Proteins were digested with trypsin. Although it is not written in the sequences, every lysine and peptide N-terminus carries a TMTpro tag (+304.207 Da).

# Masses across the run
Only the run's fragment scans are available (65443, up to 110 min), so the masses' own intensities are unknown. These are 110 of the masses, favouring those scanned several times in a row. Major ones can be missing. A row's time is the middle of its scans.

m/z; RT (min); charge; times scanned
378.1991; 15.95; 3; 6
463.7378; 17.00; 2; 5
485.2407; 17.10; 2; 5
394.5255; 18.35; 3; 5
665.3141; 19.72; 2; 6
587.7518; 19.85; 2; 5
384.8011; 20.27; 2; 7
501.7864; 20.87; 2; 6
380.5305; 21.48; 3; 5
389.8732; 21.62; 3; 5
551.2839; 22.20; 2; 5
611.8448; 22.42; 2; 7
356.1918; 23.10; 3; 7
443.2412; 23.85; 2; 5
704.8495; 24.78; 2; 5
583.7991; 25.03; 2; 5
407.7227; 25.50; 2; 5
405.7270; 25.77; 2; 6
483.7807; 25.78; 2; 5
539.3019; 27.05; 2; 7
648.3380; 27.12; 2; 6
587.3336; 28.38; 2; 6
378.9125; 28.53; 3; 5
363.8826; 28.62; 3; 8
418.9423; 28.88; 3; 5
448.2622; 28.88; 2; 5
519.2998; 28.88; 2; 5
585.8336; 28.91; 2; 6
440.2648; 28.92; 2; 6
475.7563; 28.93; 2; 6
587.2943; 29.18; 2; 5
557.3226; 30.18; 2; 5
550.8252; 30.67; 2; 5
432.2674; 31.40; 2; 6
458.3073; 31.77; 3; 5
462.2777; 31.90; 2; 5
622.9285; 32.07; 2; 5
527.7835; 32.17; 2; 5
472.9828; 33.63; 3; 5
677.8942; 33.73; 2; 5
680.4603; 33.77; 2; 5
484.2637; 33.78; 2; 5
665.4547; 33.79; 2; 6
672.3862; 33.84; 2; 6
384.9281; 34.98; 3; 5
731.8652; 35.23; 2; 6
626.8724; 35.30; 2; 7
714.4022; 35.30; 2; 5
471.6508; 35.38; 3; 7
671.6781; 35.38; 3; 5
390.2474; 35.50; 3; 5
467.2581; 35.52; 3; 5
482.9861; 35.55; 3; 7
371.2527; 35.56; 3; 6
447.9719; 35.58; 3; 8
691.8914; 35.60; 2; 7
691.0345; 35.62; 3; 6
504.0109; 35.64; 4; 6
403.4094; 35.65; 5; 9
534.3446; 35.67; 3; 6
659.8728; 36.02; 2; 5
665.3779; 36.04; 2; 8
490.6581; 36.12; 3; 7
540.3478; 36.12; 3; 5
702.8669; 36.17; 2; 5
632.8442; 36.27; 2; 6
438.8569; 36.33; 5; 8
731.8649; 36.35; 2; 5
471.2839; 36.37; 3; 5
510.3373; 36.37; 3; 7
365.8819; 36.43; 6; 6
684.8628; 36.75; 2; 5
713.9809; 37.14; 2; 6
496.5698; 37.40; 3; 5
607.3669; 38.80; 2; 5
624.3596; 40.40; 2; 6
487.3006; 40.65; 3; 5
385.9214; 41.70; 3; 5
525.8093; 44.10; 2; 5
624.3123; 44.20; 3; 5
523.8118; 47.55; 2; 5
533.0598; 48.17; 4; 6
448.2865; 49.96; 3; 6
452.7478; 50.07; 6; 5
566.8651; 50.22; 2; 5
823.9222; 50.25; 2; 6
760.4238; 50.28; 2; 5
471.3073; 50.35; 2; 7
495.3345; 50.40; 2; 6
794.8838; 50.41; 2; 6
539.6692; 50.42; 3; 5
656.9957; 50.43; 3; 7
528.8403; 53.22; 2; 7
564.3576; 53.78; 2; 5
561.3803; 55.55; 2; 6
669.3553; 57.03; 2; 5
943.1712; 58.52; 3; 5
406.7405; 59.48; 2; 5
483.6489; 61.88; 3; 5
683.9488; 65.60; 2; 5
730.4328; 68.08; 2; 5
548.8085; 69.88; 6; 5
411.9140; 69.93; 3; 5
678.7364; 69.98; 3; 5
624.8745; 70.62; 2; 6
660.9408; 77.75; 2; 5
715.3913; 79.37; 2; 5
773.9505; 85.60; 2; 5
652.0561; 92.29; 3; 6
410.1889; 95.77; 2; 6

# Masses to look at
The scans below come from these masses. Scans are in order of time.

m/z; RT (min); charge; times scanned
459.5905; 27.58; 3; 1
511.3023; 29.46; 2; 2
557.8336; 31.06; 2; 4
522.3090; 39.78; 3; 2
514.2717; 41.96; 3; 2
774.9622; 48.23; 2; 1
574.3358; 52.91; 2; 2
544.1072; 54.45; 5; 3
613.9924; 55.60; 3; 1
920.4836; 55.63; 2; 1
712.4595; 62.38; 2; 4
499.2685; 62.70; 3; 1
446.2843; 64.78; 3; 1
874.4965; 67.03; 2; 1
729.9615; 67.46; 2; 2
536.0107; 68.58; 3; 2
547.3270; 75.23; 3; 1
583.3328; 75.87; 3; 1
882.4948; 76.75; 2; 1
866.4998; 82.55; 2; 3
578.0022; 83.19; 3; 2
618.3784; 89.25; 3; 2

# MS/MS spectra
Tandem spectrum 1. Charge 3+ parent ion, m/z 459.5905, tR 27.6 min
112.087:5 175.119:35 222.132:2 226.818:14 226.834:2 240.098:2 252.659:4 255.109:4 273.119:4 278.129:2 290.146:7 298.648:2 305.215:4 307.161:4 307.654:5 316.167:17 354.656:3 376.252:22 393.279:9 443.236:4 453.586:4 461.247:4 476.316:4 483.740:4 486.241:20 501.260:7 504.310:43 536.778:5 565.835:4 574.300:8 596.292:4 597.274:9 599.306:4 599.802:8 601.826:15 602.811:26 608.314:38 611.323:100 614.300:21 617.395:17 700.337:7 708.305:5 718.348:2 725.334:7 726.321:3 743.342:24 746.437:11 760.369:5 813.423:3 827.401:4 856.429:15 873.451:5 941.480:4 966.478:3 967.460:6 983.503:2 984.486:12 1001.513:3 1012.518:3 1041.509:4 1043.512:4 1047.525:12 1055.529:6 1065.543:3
Best match: AQLEQGRDR
Estimated confidence: 99%
Fragment matches: Imm-R-NH3 = 112.087, y1 = 175.119, y2-NH3 = 273.119, y2 = 290.146, tag ion = 305.215, y5-H2O(2+) = 307.161, y5-NH3(2+) = 307.654, y5(2+) = 316.167, b1 = 376.252, precursor-H2O(3+) = 453.586, a2 = 476.316, y4-NH3 = 486.241, y8(2+) = 501.260, b2 = 504.310, b8(2+) = 601.826, y5-NH3 = 614.300, b3 = 617.395, y6-NH3 = 743.342, b4 = 746.437, y6 = 760.369, y7-NH3 = 856.429, y7 = 873.451, y8-H2O = 983.503, y8-NH3 = 984.486, y8 = 1001.513

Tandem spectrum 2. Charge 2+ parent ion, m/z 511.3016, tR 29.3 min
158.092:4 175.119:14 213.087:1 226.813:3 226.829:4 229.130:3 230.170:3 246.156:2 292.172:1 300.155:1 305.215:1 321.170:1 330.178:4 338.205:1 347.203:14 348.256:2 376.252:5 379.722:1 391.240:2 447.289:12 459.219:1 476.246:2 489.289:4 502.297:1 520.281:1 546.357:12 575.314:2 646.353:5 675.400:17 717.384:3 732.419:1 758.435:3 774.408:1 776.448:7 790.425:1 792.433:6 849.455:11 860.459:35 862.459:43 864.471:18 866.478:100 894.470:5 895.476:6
Best match: AAVETAR
Estimated confidence: 99%
Fragment matches: y1-NH3 = 158.092, y1 = 175.119, y2-NH3 = 229.130, y2 = 246.156, internal AVE = 300.155, tag ion = 305.215, y3-NH3 = 330.178, y3 = 347.203, a1 = 348.256, b1 = 376.252, b2 = 447.289, y4-NH3 = 459.219, y4 = 476.246, precursor-H2O(2+) = 502.297, b3 = 546.357, y5 = 575.314, y6 = 646.353, b4 = 675.400, b5-H2O = 758.435, b5 = 776.448

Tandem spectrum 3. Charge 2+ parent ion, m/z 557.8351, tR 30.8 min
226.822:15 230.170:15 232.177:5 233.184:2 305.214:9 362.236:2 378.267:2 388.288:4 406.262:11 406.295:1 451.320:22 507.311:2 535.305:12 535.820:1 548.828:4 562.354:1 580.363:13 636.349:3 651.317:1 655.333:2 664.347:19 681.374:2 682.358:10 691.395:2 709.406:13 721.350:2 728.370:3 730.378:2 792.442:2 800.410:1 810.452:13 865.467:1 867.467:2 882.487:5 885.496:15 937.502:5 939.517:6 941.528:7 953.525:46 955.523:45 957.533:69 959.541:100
Best match: no peptide assigned

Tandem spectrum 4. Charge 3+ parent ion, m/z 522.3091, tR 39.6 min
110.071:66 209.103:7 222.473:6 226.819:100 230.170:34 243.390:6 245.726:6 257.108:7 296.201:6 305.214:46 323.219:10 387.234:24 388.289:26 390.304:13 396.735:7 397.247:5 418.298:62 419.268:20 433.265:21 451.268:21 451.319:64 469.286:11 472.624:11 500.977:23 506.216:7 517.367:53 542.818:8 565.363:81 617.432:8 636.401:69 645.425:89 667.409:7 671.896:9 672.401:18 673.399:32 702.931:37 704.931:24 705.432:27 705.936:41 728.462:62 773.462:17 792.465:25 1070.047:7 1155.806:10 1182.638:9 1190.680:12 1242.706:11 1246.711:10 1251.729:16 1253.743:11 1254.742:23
Best match: IVQM(ox)HANK
Estimated confidence: 99%
Fragment matches: Imm-H = 110.071, internal HA = 209.103, tag ion = 305.214, y4(2+) = 387.234, a1 = 390.304, b1 = 418.298, y1 = 451.319, precursor-CH4SO(3+) = 500.977, b2 = 517.367, y2 = 565.363, a3 = 617.432, y3 = 636.401, b3 = 645.425, b4-CH4SO = 728.462, y4 = 773.462, b4 = 792.465

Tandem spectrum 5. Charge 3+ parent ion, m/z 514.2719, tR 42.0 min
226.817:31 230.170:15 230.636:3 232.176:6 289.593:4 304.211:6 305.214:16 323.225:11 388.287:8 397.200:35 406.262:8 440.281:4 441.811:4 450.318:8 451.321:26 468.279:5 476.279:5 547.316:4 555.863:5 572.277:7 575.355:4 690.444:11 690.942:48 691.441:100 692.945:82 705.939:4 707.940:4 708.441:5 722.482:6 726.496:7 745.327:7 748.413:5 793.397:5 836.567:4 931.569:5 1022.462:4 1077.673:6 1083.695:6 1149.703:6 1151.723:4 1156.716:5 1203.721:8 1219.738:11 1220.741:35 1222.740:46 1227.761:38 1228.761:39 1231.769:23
Best match: TINDGFEERR
Estimated confidence: 40%
Fragment matches: y3(2+) = 230.636, tag ion = 305.214, y6(2+) = 397.200, b1 = 406.262, y4-NH3 = 572.277, b4 = 748.413, y6 = 793.397, y8 = 1022.462

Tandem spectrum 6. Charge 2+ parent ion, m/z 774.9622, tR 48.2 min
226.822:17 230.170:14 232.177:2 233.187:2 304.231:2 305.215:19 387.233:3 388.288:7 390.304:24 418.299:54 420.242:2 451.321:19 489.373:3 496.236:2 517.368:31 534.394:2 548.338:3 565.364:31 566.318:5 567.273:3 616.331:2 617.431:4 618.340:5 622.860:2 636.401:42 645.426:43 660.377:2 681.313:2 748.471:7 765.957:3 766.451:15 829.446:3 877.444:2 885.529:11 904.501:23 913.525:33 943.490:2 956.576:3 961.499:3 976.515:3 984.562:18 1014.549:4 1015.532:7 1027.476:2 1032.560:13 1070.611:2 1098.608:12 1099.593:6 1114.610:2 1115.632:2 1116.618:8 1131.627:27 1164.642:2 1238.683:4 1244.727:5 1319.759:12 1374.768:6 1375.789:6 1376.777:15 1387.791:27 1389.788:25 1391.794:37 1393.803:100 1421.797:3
Against scan 4, this peptide measures about 16.00 Da lighter. Shared peaks include that scan's b1, b2, b3, y1, y2, y3 and y4(2+).
Best match: IVQMHANK
Estimated confidence: 99%
Fragment matches: tag ion = 305.215, y4(2+) = 387.233, a1 = 390.304, b1 = 418.299, y1 = 451.321, a2 = 489.373, internal VQMH = 496.236, b2 = 517.368, y2-NH3 = 548.338, y2 = 565.364, y7(2+) = 566.318, a3 = 617.431, y3 = 636.401, b3 = 645.426, precursor-H2O(2+) = 765.957, precursor-NH3(2+) = 766.451, a5 = 885.529, y5 = 904.501, b5 = 913.525, b6 = 984.562, y6-NH3 = 1015.532, y6 = 1032.560, a7 = 1070.611, b7 = 1098.608, y7-NH3 = 1114.610, y7 = 1131.627

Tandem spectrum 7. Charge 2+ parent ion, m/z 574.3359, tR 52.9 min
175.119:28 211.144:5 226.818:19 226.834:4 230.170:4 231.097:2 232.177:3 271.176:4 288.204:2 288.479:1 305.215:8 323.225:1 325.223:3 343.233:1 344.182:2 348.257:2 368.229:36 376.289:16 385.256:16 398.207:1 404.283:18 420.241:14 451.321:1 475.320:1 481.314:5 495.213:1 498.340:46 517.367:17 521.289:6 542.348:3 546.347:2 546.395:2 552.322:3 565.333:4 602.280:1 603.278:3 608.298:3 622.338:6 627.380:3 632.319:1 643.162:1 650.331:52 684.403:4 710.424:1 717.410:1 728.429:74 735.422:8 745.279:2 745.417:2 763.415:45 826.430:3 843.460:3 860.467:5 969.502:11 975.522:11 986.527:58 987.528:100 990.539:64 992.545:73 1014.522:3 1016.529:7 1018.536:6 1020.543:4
Best match: DTELPIR
Estimated confidence: 99%
Fragment matches: y1 = 175.119, internal LP = 211.144, internal TE = 231.097, y2-NH3 = 271.176, y2 = 288.204, tag ion = 305.215, internal TEL = 344.182, y3-NH3 = 368.229, y3 = 385.256, b1 = 420.241, y4-NH3 = 481.314, y4 = 498.340, b2 = 521.289, precursor-H2O(2+) = 565.333, a3 = 622.338, y5 = 627.380, b3-H2O = 632.319, b3 = 650.331, y6-H2O = 710.424, y6 = 728.429, a4 = 735.422, b4 = 763.415, b5 = 860.467

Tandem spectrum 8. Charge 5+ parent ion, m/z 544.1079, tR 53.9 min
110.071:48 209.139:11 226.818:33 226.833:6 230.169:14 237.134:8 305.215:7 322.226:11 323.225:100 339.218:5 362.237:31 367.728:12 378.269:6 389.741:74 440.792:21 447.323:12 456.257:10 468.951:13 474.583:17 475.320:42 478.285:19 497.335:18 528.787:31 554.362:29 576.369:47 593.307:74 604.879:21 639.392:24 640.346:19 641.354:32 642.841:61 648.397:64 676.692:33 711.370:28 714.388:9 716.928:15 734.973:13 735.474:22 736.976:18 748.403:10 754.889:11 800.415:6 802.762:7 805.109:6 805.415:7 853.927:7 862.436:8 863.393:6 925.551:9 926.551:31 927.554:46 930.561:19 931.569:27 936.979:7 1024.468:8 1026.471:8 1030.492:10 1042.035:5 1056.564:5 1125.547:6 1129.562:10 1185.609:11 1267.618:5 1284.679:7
Best match: unidentified

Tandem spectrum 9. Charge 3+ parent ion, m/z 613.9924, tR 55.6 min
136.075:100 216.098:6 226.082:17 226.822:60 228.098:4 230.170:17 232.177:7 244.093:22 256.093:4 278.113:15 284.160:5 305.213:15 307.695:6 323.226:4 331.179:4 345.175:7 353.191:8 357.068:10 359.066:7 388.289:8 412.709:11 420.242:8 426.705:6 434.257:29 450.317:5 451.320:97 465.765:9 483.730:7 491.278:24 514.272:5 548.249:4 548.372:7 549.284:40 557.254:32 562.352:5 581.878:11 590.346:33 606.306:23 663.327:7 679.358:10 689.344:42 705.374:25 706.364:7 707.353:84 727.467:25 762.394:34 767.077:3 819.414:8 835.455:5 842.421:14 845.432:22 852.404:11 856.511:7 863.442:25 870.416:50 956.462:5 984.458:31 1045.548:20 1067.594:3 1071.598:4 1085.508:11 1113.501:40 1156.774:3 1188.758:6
Best match: EN(deam)GTYNEIYK
Estimated confidence: 99%
Fragment matches: Imm-Y = 136.075, internal NE-CO = 216.098, internal NE-H2O = 226.082, internal NE = 244.093, internal YN = 278.113, tag ion = 305.213, y2(2+) = 307.695, y4-NH3(2+) = 420.242, b1 = 434.257, y1 = 451.320, b2 = 549.284, b3 = 606.306, a4 = 679.358, b4-H2O = 689.344, b4 = 707.353, y3 = 727.467, a5 = 842.421, b5-H2O = 852.404, y4 = 856.511, b5 = 870.416, a6 = 956.462, b6 = 984.458, a7 = 1085.508, b7 = 1113.501

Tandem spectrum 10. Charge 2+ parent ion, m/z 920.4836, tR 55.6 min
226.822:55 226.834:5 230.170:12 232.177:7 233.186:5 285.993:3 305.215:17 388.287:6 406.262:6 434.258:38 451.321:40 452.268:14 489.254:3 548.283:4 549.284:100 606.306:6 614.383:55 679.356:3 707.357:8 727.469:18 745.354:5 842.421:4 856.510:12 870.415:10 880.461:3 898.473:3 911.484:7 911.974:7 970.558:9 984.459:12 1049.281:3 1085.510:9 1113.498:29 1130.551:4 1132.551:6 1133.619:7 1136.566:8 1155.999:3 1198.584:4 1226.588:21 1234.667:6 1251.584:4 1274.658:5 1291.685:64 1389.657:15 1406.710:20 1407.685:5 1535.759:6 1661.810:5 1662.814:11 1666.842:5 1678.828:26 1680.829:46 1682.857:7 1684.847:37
Same neutral mass as scan 9, at another charge and at about the same time. Recurring here: that scan's b3, b4, b5, b6, b7, y1, y3 and y4.
Best match: EN(deam)GTYNEIYK
Estimated confidence: 99%
Fragment matches: tag ion = 305.215, a1 = 406.262, b1 = 434.258, y1 = 451.321, b2 = 549.284, b3 = 606.306, y2 = 614.383, a4 = 679.356, b4 = 707.357, y3 = 727.469, a5 = 842.421, y4 = 856.510, b5 = 870.415, precursor-H2O(2+) = 911.484, precursor-NH3(2+) = 911.974, y5 = 970.558, b6 = 984.459, a7 = 1085.510, b7 = 1113.498, y6 = 1133.619, b8 = 1226.588, y7 = 1234.667, y8-NH3 = 1274.658, y8 = 1291.685, b9 = 1389.657, y9 = 1406.710

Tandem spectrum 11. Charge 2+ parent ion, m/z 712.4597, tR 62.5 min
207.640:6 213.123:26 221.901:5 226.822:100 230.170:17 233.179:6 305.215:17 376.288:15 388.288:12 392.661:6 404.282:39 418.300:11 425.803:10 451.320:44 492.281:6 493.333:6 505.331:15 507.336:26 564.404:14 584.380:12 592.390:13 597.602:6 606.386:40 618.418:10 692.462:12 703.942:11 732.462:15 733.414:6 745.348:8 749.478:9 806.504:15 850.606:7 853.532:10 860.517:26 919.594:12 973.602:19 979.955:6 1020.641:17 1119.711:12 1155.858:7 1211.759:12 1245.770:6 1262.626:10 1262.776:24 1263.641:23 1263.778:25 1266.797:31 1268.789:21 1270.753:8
Best match: VTLNQIK
Estimated confidence: 99%
Fragment matches: tag ion = 305.215, a1 = 376.288, b1 = 404.282, y1 = 451.320, b2 = 505.331, y2 = 564.404, b3 = 618.418, y3 = 692.462, precursor-NH3(2+) = 703.942, b4 = 732.462, y4 = 806.504, b5 = 860.517, y5 = 919.594, b6 = 973.602, y6 = 1020.641

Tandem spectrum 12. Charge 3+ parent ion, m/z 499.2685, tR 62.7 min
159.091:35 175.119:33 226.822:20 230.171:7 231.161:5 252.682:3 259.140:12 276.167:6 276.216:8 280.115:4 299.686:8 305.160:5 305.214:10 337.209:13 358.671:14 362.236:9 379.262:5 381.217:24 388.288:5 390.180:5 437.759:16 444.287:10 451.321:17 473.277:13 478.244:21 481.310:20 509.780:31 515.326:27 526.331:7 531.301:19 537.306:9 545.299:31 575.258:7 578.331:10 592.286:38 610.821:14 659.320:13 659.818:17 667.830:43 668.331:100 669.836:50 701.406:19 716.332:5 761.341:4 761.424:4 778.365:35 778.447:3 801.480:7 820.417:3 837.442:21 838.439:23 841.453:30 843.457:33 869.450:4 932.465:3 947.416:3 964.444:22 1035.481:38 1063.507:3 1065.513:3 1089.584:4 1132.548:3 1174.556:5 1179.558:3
Best match: RAWWNAMTR
Estimated confidence: 99%
Fragment matches: Imm-W = 159.091, y1 = 175.119, b1(2+) = 231.161, y2-NH3 = 259.140, y2 = 276.167, tag ion = 305.214, y3-NH3 = 390.180, y4 = 478.244, b5(2+) = 509.780, b2-NH3 = 515.326, b6(2+) = 545.299, y5-NH3 = 575.258, y5 = 592.286, b7(2+) = 610.821, b3-NH3 = 701.406, y6-NH3 = 761.341, y6 = 778.365, y7-NH3 = 947.416, y7 = 964.444, y8 = 1035.481, b6 = 1089.584

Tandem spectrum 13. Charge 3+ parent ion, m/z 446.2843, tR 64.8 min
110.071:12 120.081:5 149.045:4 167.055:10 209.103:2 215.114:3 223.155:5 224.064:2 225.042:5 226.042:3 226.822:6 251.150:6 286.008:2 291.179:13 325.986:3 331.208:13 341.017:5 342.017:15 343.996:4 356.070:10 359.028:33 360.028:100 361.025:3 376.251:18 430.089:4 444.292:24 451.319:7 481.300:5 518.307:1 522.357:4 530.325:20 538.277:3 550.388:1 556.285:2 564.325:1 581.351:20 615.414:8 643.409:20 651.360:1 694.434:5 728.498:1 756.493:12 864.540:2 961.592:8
Best match: APGLLHIVGR
Estimated confidence: 99%
Fragment matches: Imm-H = 110.071, y2-NH3 = 215.114, internal LH-CO = 223.155, internal LH = 251.150, y5(2+) = 291.179, y3 = 331.208, b1 = 376.251, y4 = 444.292, y9(2+) = 481.300, internal PGLLH = 518.307, b3 = 530.325, y5-NH3 = 564.325, y5 = 581.351, a4 = 615.414, b4 = 643.409, y6 = 694.434, a5 = 728.498, b5 = 756.493, y8 = 864.540, y9 = 961.592

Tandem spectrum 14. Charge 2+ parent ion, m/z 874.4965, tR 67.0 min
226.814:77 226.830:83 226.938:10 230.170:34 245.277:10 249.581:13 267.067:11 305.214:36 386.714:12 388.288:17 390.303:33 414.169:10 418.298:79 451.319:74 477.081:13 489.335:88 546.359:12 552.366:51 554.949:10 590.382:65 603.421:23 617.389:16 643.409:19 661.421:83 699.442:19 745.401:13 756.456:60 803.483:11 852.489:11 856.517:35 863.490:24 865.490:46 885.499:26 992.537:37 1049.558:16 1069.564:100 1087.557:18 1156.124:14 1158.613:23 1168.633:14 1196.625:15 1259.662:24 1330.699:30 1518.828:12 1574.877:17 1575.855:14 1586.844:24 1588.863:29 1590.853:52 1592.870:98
Best match: LATAW(ox)EGFTK
Estimated confidence: 90%
Fragment matches: tag ion = 305.214, a1 = 390.303, b1 = 418.298, y1 = 451.319, b2 = 489.335, y2 = 552.366, b3 = 590.382, b4-H2O = 643.409, b4 = 661.421, y3 = 699.442, y4 = 756.456, b5 = 863.490, precursor-H2O(2+) = 865.490, y5 = 885.499, b6 = 992.537, b7 = 1049.558, y6-H2O = 1069.564, y7 = 1158.613, a8 = 1168.633, b8 = 1196.625, y8 = 1259.662, y9 = 1330.699

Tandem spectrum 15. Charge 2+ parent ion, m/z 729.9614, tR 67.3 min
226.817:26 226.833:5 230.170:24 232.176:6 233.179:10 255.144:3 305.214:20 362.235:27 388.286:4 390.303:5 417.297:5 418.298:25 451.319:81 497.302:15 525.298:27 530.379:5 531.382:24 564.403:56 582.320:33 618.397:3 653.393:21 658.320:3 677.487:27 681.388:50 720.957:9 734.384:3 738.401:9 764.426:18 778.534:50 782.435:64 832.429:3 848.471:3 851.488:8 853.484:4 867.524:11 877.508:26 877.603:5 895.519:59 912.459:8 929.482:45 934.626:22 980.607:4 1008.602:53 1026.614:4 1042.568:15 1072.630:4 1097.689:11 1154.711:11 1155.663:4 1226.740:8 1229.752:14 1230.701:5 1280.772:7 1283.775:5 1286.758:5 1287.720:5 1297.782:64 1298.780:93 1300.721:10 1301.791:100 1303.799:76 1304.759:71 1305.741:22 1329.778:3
Best match: GYGVTIIK
Estimated confidence: 99%
Fragment matches: tag ion = 305.214, b1 = 362.235, y1 = 451.319, a2 = 497.302, b2 = 525.298, y2 = 564.403, b3 = 582.320, a4 = 653.393, y3 = 677.487, b4 = 681.388, precursor-H2O(2+) = 720.957, b5-H2O = 764.426, y4 = 778.534, b5 = 782.435, a6 = 867.524, b6-H2O = 877.508, y5 = 877.603, b6 = 895.519, y6 = 934.626, a7 = 980.607, b7 = 1008.602, y7 = 1097.689

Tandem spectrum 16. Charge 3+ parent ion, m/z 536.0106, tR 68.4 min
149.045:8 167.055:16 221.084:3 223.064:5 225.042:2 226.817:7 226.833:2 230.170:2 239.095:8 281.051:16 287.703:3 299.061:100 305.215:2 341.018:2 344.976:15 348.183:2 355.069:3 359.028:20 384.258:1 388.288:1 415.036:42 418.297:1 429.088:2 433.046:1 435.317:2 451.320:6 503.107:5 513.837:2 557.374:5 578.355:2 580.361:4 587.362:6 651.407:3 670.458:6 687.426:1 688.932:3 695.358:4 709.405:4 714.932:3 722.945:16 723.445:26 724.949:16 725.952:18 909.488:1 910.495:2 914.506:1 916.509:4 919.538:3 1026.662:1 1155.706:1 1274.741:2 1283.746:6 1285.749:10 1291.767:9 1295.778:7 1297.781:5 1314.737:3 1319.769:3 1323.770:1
Best match: IRLPLEEK
Estimated confidence: 90%
Fragment matches: b2(2+) = 287.703, tag ion = 305.215, b4-NH3(2+) = 384.258, b1 = 418.297, y1 = 451.320, b6(2+) = 513.837, b2-NH3 = 557.374, b7(2+) = 578.355, y2 = 580.361, b3-NH3 = 670.458, y3 = 709.405, y5 = 919.538, b6 = 1026.662, b7 = 1155.706

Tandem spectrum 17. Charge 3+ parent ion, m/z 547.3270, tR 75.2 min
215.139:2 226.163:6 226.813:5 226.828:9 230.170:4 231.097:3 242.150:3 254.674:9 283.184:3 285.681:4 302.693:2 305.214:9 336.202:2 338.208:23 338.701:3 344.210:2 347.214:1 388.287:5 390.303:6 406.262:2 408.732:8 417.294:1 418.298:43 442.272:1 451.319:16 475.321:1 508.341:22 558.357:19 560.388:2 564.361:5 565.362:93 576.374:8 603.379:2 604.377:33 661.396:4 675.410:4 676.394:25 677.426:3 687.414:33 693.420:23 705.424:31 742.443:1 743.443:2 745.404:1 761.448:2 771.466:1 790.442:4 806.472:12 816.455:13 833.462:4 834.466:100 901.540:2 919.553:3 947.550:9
Best match: LWTEIQGGK
Estimated confidence: 99%
Fragment matches: y1(2+) = 226.163, internal TE = 231.097, internal IQ = 242.150, y2(2+) = 254.674, y3(2+) = 283.184, tag ion = 305.214, y4-NH3(2+) = 338.701, y4(2+) = 347.214, a1 = 390.303, b1 = 418.298, y1 = 451.319, y2 = 508.341, y3 = 565.362, b2 = 604.377, y4-H2O = 675.410, y4-NH3 = 676.394, a3 = 677.426, b3-H2O = 687.414, y4 = 693.420, b3 = 705.424, a4 = 806.472, b4-H2O = 816.455, b4 = 834.466, a5 = 919.553, b5 = 947.550

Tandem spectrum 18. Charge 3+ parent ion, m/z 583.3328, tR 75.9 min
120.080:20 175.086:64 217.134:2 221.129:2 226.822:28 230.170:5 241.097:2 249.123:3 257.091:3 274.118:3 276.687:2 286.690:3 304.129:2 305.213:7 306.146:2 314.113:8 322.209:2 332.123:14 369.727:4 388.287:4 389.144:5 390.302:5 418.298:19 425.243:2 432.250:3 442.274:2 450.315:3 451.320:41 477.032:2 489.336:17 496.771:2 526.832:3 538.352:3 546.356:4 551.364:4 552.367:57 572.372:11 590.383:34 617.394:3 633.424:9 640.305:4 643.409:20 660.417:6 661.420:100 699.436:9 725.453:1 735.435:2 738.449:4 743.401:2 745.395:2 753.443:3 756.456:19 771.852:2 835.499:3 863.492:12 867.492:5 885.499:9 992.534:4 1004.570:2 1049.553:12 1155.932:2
The same neutral mass as scan 14, in a different charge state, but 9 min later. The peaks in common include scan 14's b5, b6, b7, y1, y2, y3, y4 and y5.
Best match: LATAW(ox)EGFTK
Estimated confidence: 90%
Fragment matches: Imm-F = 120.080, internal FT-CO = 221.129, internal FT = 249.123, internal AW(ox) = 274.118, y2(2+) = 276.687, internal W(ox)E-CO = 304.129, tag ion = 305.213, internal GFT = 306.146, internal W(ox)E-H2O = 314.113, internal W(ox)E = 332.123, y4-H2O(2+) = 369.727, internal W(ox)EG = 389.144, a1 = 390.302, b1 = 418.298, y1 = 451.320, b2 = 489.336, y2 = 552.367, b3-H2O = 572.372, b3 = 590.383, a4 = 633.424, b4-H2O = 643.409, b4 = 661.420, y3 = 699.436, y4-H2O = 738.449, y4 = 756.456, a5 = 835.499, b5 = 863.492, y5-H2O = 867.492, y5 = 885.499, b6 = 992.534, b7 = 1049.553

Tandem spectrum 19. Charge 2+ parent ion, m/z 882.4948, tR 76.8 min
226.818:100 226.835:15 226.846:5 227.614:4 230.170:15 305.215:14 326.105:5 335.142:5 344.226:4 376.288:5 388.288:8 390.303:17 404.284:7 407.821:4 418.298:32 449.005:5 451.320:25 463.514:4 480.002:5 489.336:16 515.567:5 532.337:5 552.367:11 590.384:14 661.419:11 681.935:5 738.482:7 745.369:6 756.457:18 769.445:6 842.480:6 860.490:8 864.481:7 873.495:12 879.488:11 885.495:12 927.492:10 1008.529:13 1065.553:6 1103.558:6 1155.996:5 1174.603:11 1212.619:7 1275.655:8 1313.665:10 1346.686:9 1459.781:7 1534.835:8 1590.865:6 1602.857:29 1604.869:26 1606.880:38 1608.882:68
Compared with scan 14, this peptide measures about 16.00 Da heavier. Recurring here: that scan's b1, b2, b3, b4, y1, y2, y4 and y5. Shifted by that mass: that scan's b5 to 879.488, b6 to 1008.529, b7 to 1065.553, b8 to 1212.619, y7 to 1174.603.
Best match: LATAW(diox)EGFTK
Estimated confidence: 90%
Fragment matches: tag ion = 305.215, a1 = 390.303, b1 = 418.298, y1 = 451.320, b2 = 489.336, y2 = 552.367, b3 = 590.384, b4 = 661.419, y4 = 756.457, precursor-H2O(2+) = 873.495, b5 = 879.488, y5 = 885.495, b6 = 1008.529, b7 = 1065.553, y6 = 1103.558, y7 = 1174.603, b8 = 1212.619, y8 = 1275.655, b9 = 1313.665, y9 = 1346.686

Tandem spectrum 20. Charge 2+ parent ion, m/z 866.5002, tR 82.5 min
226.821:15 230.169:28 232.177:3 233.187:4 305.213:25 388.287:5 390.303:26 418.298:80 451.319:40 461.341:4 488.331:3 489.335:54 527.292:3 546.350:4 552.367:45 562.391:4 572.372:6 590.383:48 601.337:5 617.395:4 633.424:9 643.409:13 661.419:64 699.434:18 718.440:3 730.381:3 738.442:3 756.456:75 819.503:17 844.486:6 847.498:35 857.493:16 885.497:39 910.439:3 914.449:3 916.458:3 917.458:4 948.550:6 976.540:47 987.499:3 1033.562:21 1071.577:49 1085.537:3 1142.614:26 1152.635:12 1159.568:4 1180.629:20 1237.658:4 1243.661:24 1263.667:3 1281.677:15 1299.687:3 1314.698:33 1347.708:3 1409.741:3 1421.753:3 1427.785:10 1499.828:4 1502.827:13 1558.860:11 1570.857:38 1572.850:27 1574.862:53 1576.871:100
Relative to scan 18, this peptide measures about 15.99 Da lighter. Shared peaks include scan 18's b2, b3, b4, y1, y2, y3, y4 and y5. Moved by the same mass: scan 18's b5 to 847.498, b6 to 976.540, b7 to 1033.562.
Best match: LATAWEGFTK
Estimated confidence: 99%
Fragment matches: tag ion = 305.213, a1 = 390.303, b1 = 418.298, y1 = 451.319, a2 = 461.341, b2 = 489.335, y6-H2O(2+) = 527.292, y2 = 552.367, a3 = 562.391, b3-H2O = 572.372, b3 = 590.383, a4 = 633.424, b4-H2O = 643.409, b4 = 661.419, y3 = 699.434, y4-H2O = 738.442, y4 = 756.456, a5 = 819.503, b5 = 847.498, precursor-H2O(2+) = 857.493, y5 = 885.497, a6 = 948.550, b6 = 976.540, b7 = 1033.562, y6 = 1071.577, y7 = 1142.614, a8 = 1152.635, b8 = 1180.629, y8 = 1243.661, b9-H2O = 1263.667, b9 = 1281.677, y9 = 1314.698

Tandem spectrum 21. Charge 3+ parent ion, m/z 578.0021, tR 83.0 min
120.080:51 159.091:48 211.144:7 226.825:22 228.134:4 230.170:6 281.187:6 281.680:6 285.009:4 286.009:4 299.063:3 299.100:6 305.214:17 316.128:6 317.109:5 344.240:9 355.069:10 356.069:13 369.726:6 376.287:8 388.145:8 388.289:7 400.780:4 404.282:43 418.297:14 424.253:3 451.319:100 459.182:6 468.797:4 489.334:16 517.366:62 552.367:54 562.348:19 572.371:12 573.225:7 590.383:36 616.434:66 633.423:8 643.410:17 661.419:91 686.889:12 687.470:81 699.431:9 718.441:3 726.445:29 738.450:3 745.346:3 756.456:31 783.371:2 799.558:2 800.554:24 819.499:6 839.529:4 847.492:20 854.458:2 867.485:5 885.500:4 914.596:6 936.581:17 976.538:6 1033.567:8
The same neutral mass as scan 20, at another charge. The peaks in common include scan 20's b5, b6, b7, y1, y2, y3, y4 and y5.
Best match: LATAWEGFTK
Estimated confidence: 99%
Fragment matches: Imm-F = 120.080, Imm-W = 159.091, tag ion = 305.214, internal WE = 316.128, y4-H2O(2+) = 369.726, b1 = 418.297, y1 = 451.319, b2 = 489.334, y2 = 552.367, b3-H2O = 572.371, b3 = 590.383, a4 = 633.423, b4-H2O = 643.410, b4 = 661.419, y3 = 699.431, y4-H2O = 738.450, y4 = 756.456, a5 = 819.499, b5 = 847.492, y5-H2O = 867.485, y5 = 885.500, b6 = 976.538, b7 = 1033.567
Another precursor seems to contribute: VIVAINSDANAPIFQK/4 at m/z 577.84, with b2 = 517.366, b3 = 616.434, b4 = 687.470, y3 = 726.445, b5 = 800.554, y4 = 839.529, b6 = 914.596, y5 = 936.581

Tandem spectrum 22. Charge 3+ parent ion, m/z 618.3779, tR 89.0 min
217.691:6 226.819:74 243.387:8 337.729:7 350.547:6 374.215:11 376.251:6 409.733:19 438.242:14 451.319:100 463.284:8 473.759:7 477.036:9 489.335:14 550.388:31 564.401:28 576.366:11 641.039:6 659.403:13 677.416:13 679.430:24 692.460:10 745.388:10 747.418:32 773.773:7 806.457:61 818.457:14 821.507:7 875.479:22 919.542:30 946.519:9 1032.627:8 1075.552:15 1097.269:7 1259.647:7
Best match: TGITELLEQIK
Estimated confidence: 99%
Fragment matches: y1 = 451.319, b2 = 463.284, y2 = 564.401, b3 = 576.366, b4-H2O = 659.403, b4 = 677.416, y3 = 692.460, b5 = 806.457, y4 = 821.507, b6 = 919.542, b7 = 1032.627
Another precursor seems to contribute: ALEEAGAEVEVK/3 at m/z 618.35, with b2 = 489.335, y2 = 550.388, y3 = 679.430, b4 = 747.418, b5 = 818.457, b6 = 875.479, b7 = 946.519, b8 = 1075.552

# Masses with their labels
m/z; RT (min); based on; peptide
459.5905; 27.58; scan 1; AQLEQGRDR
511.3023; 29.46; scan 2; AAVETAR
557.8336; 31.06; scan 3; unlabelled
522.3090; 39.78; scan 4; IVQM(ox)HANK
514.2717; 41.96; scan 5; TINDGFEERR (only a guess)
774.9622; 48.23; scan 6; IVQMHANK
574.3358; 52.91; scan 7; DTELPIR
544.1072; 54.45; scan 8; unlabelled
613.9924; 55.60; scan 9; EN(deam)GTYNEIYK
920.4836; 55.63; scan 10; EN(deam)GTYNEIYK
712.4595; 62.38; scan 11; VTLNQIK
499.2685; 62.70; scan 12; RAWWNAMTR
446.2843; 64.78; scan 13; APGLLHIVGR
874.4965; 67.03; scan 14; LATAW(ox)EGFTK
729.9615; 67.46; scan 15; GYGVTIIK
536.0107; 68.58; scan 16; IRLPLEEK
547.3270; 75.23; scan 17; LWTEIQGGK
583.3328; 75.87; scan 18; LATAW(ox)EGFTK
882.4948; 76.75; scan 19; LATAW(diox)EGFTK
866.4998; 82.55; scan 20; LATAWEGFTK
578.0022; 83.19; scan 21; LATAWEGFTK
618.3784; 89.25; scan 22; TGITELLEQIK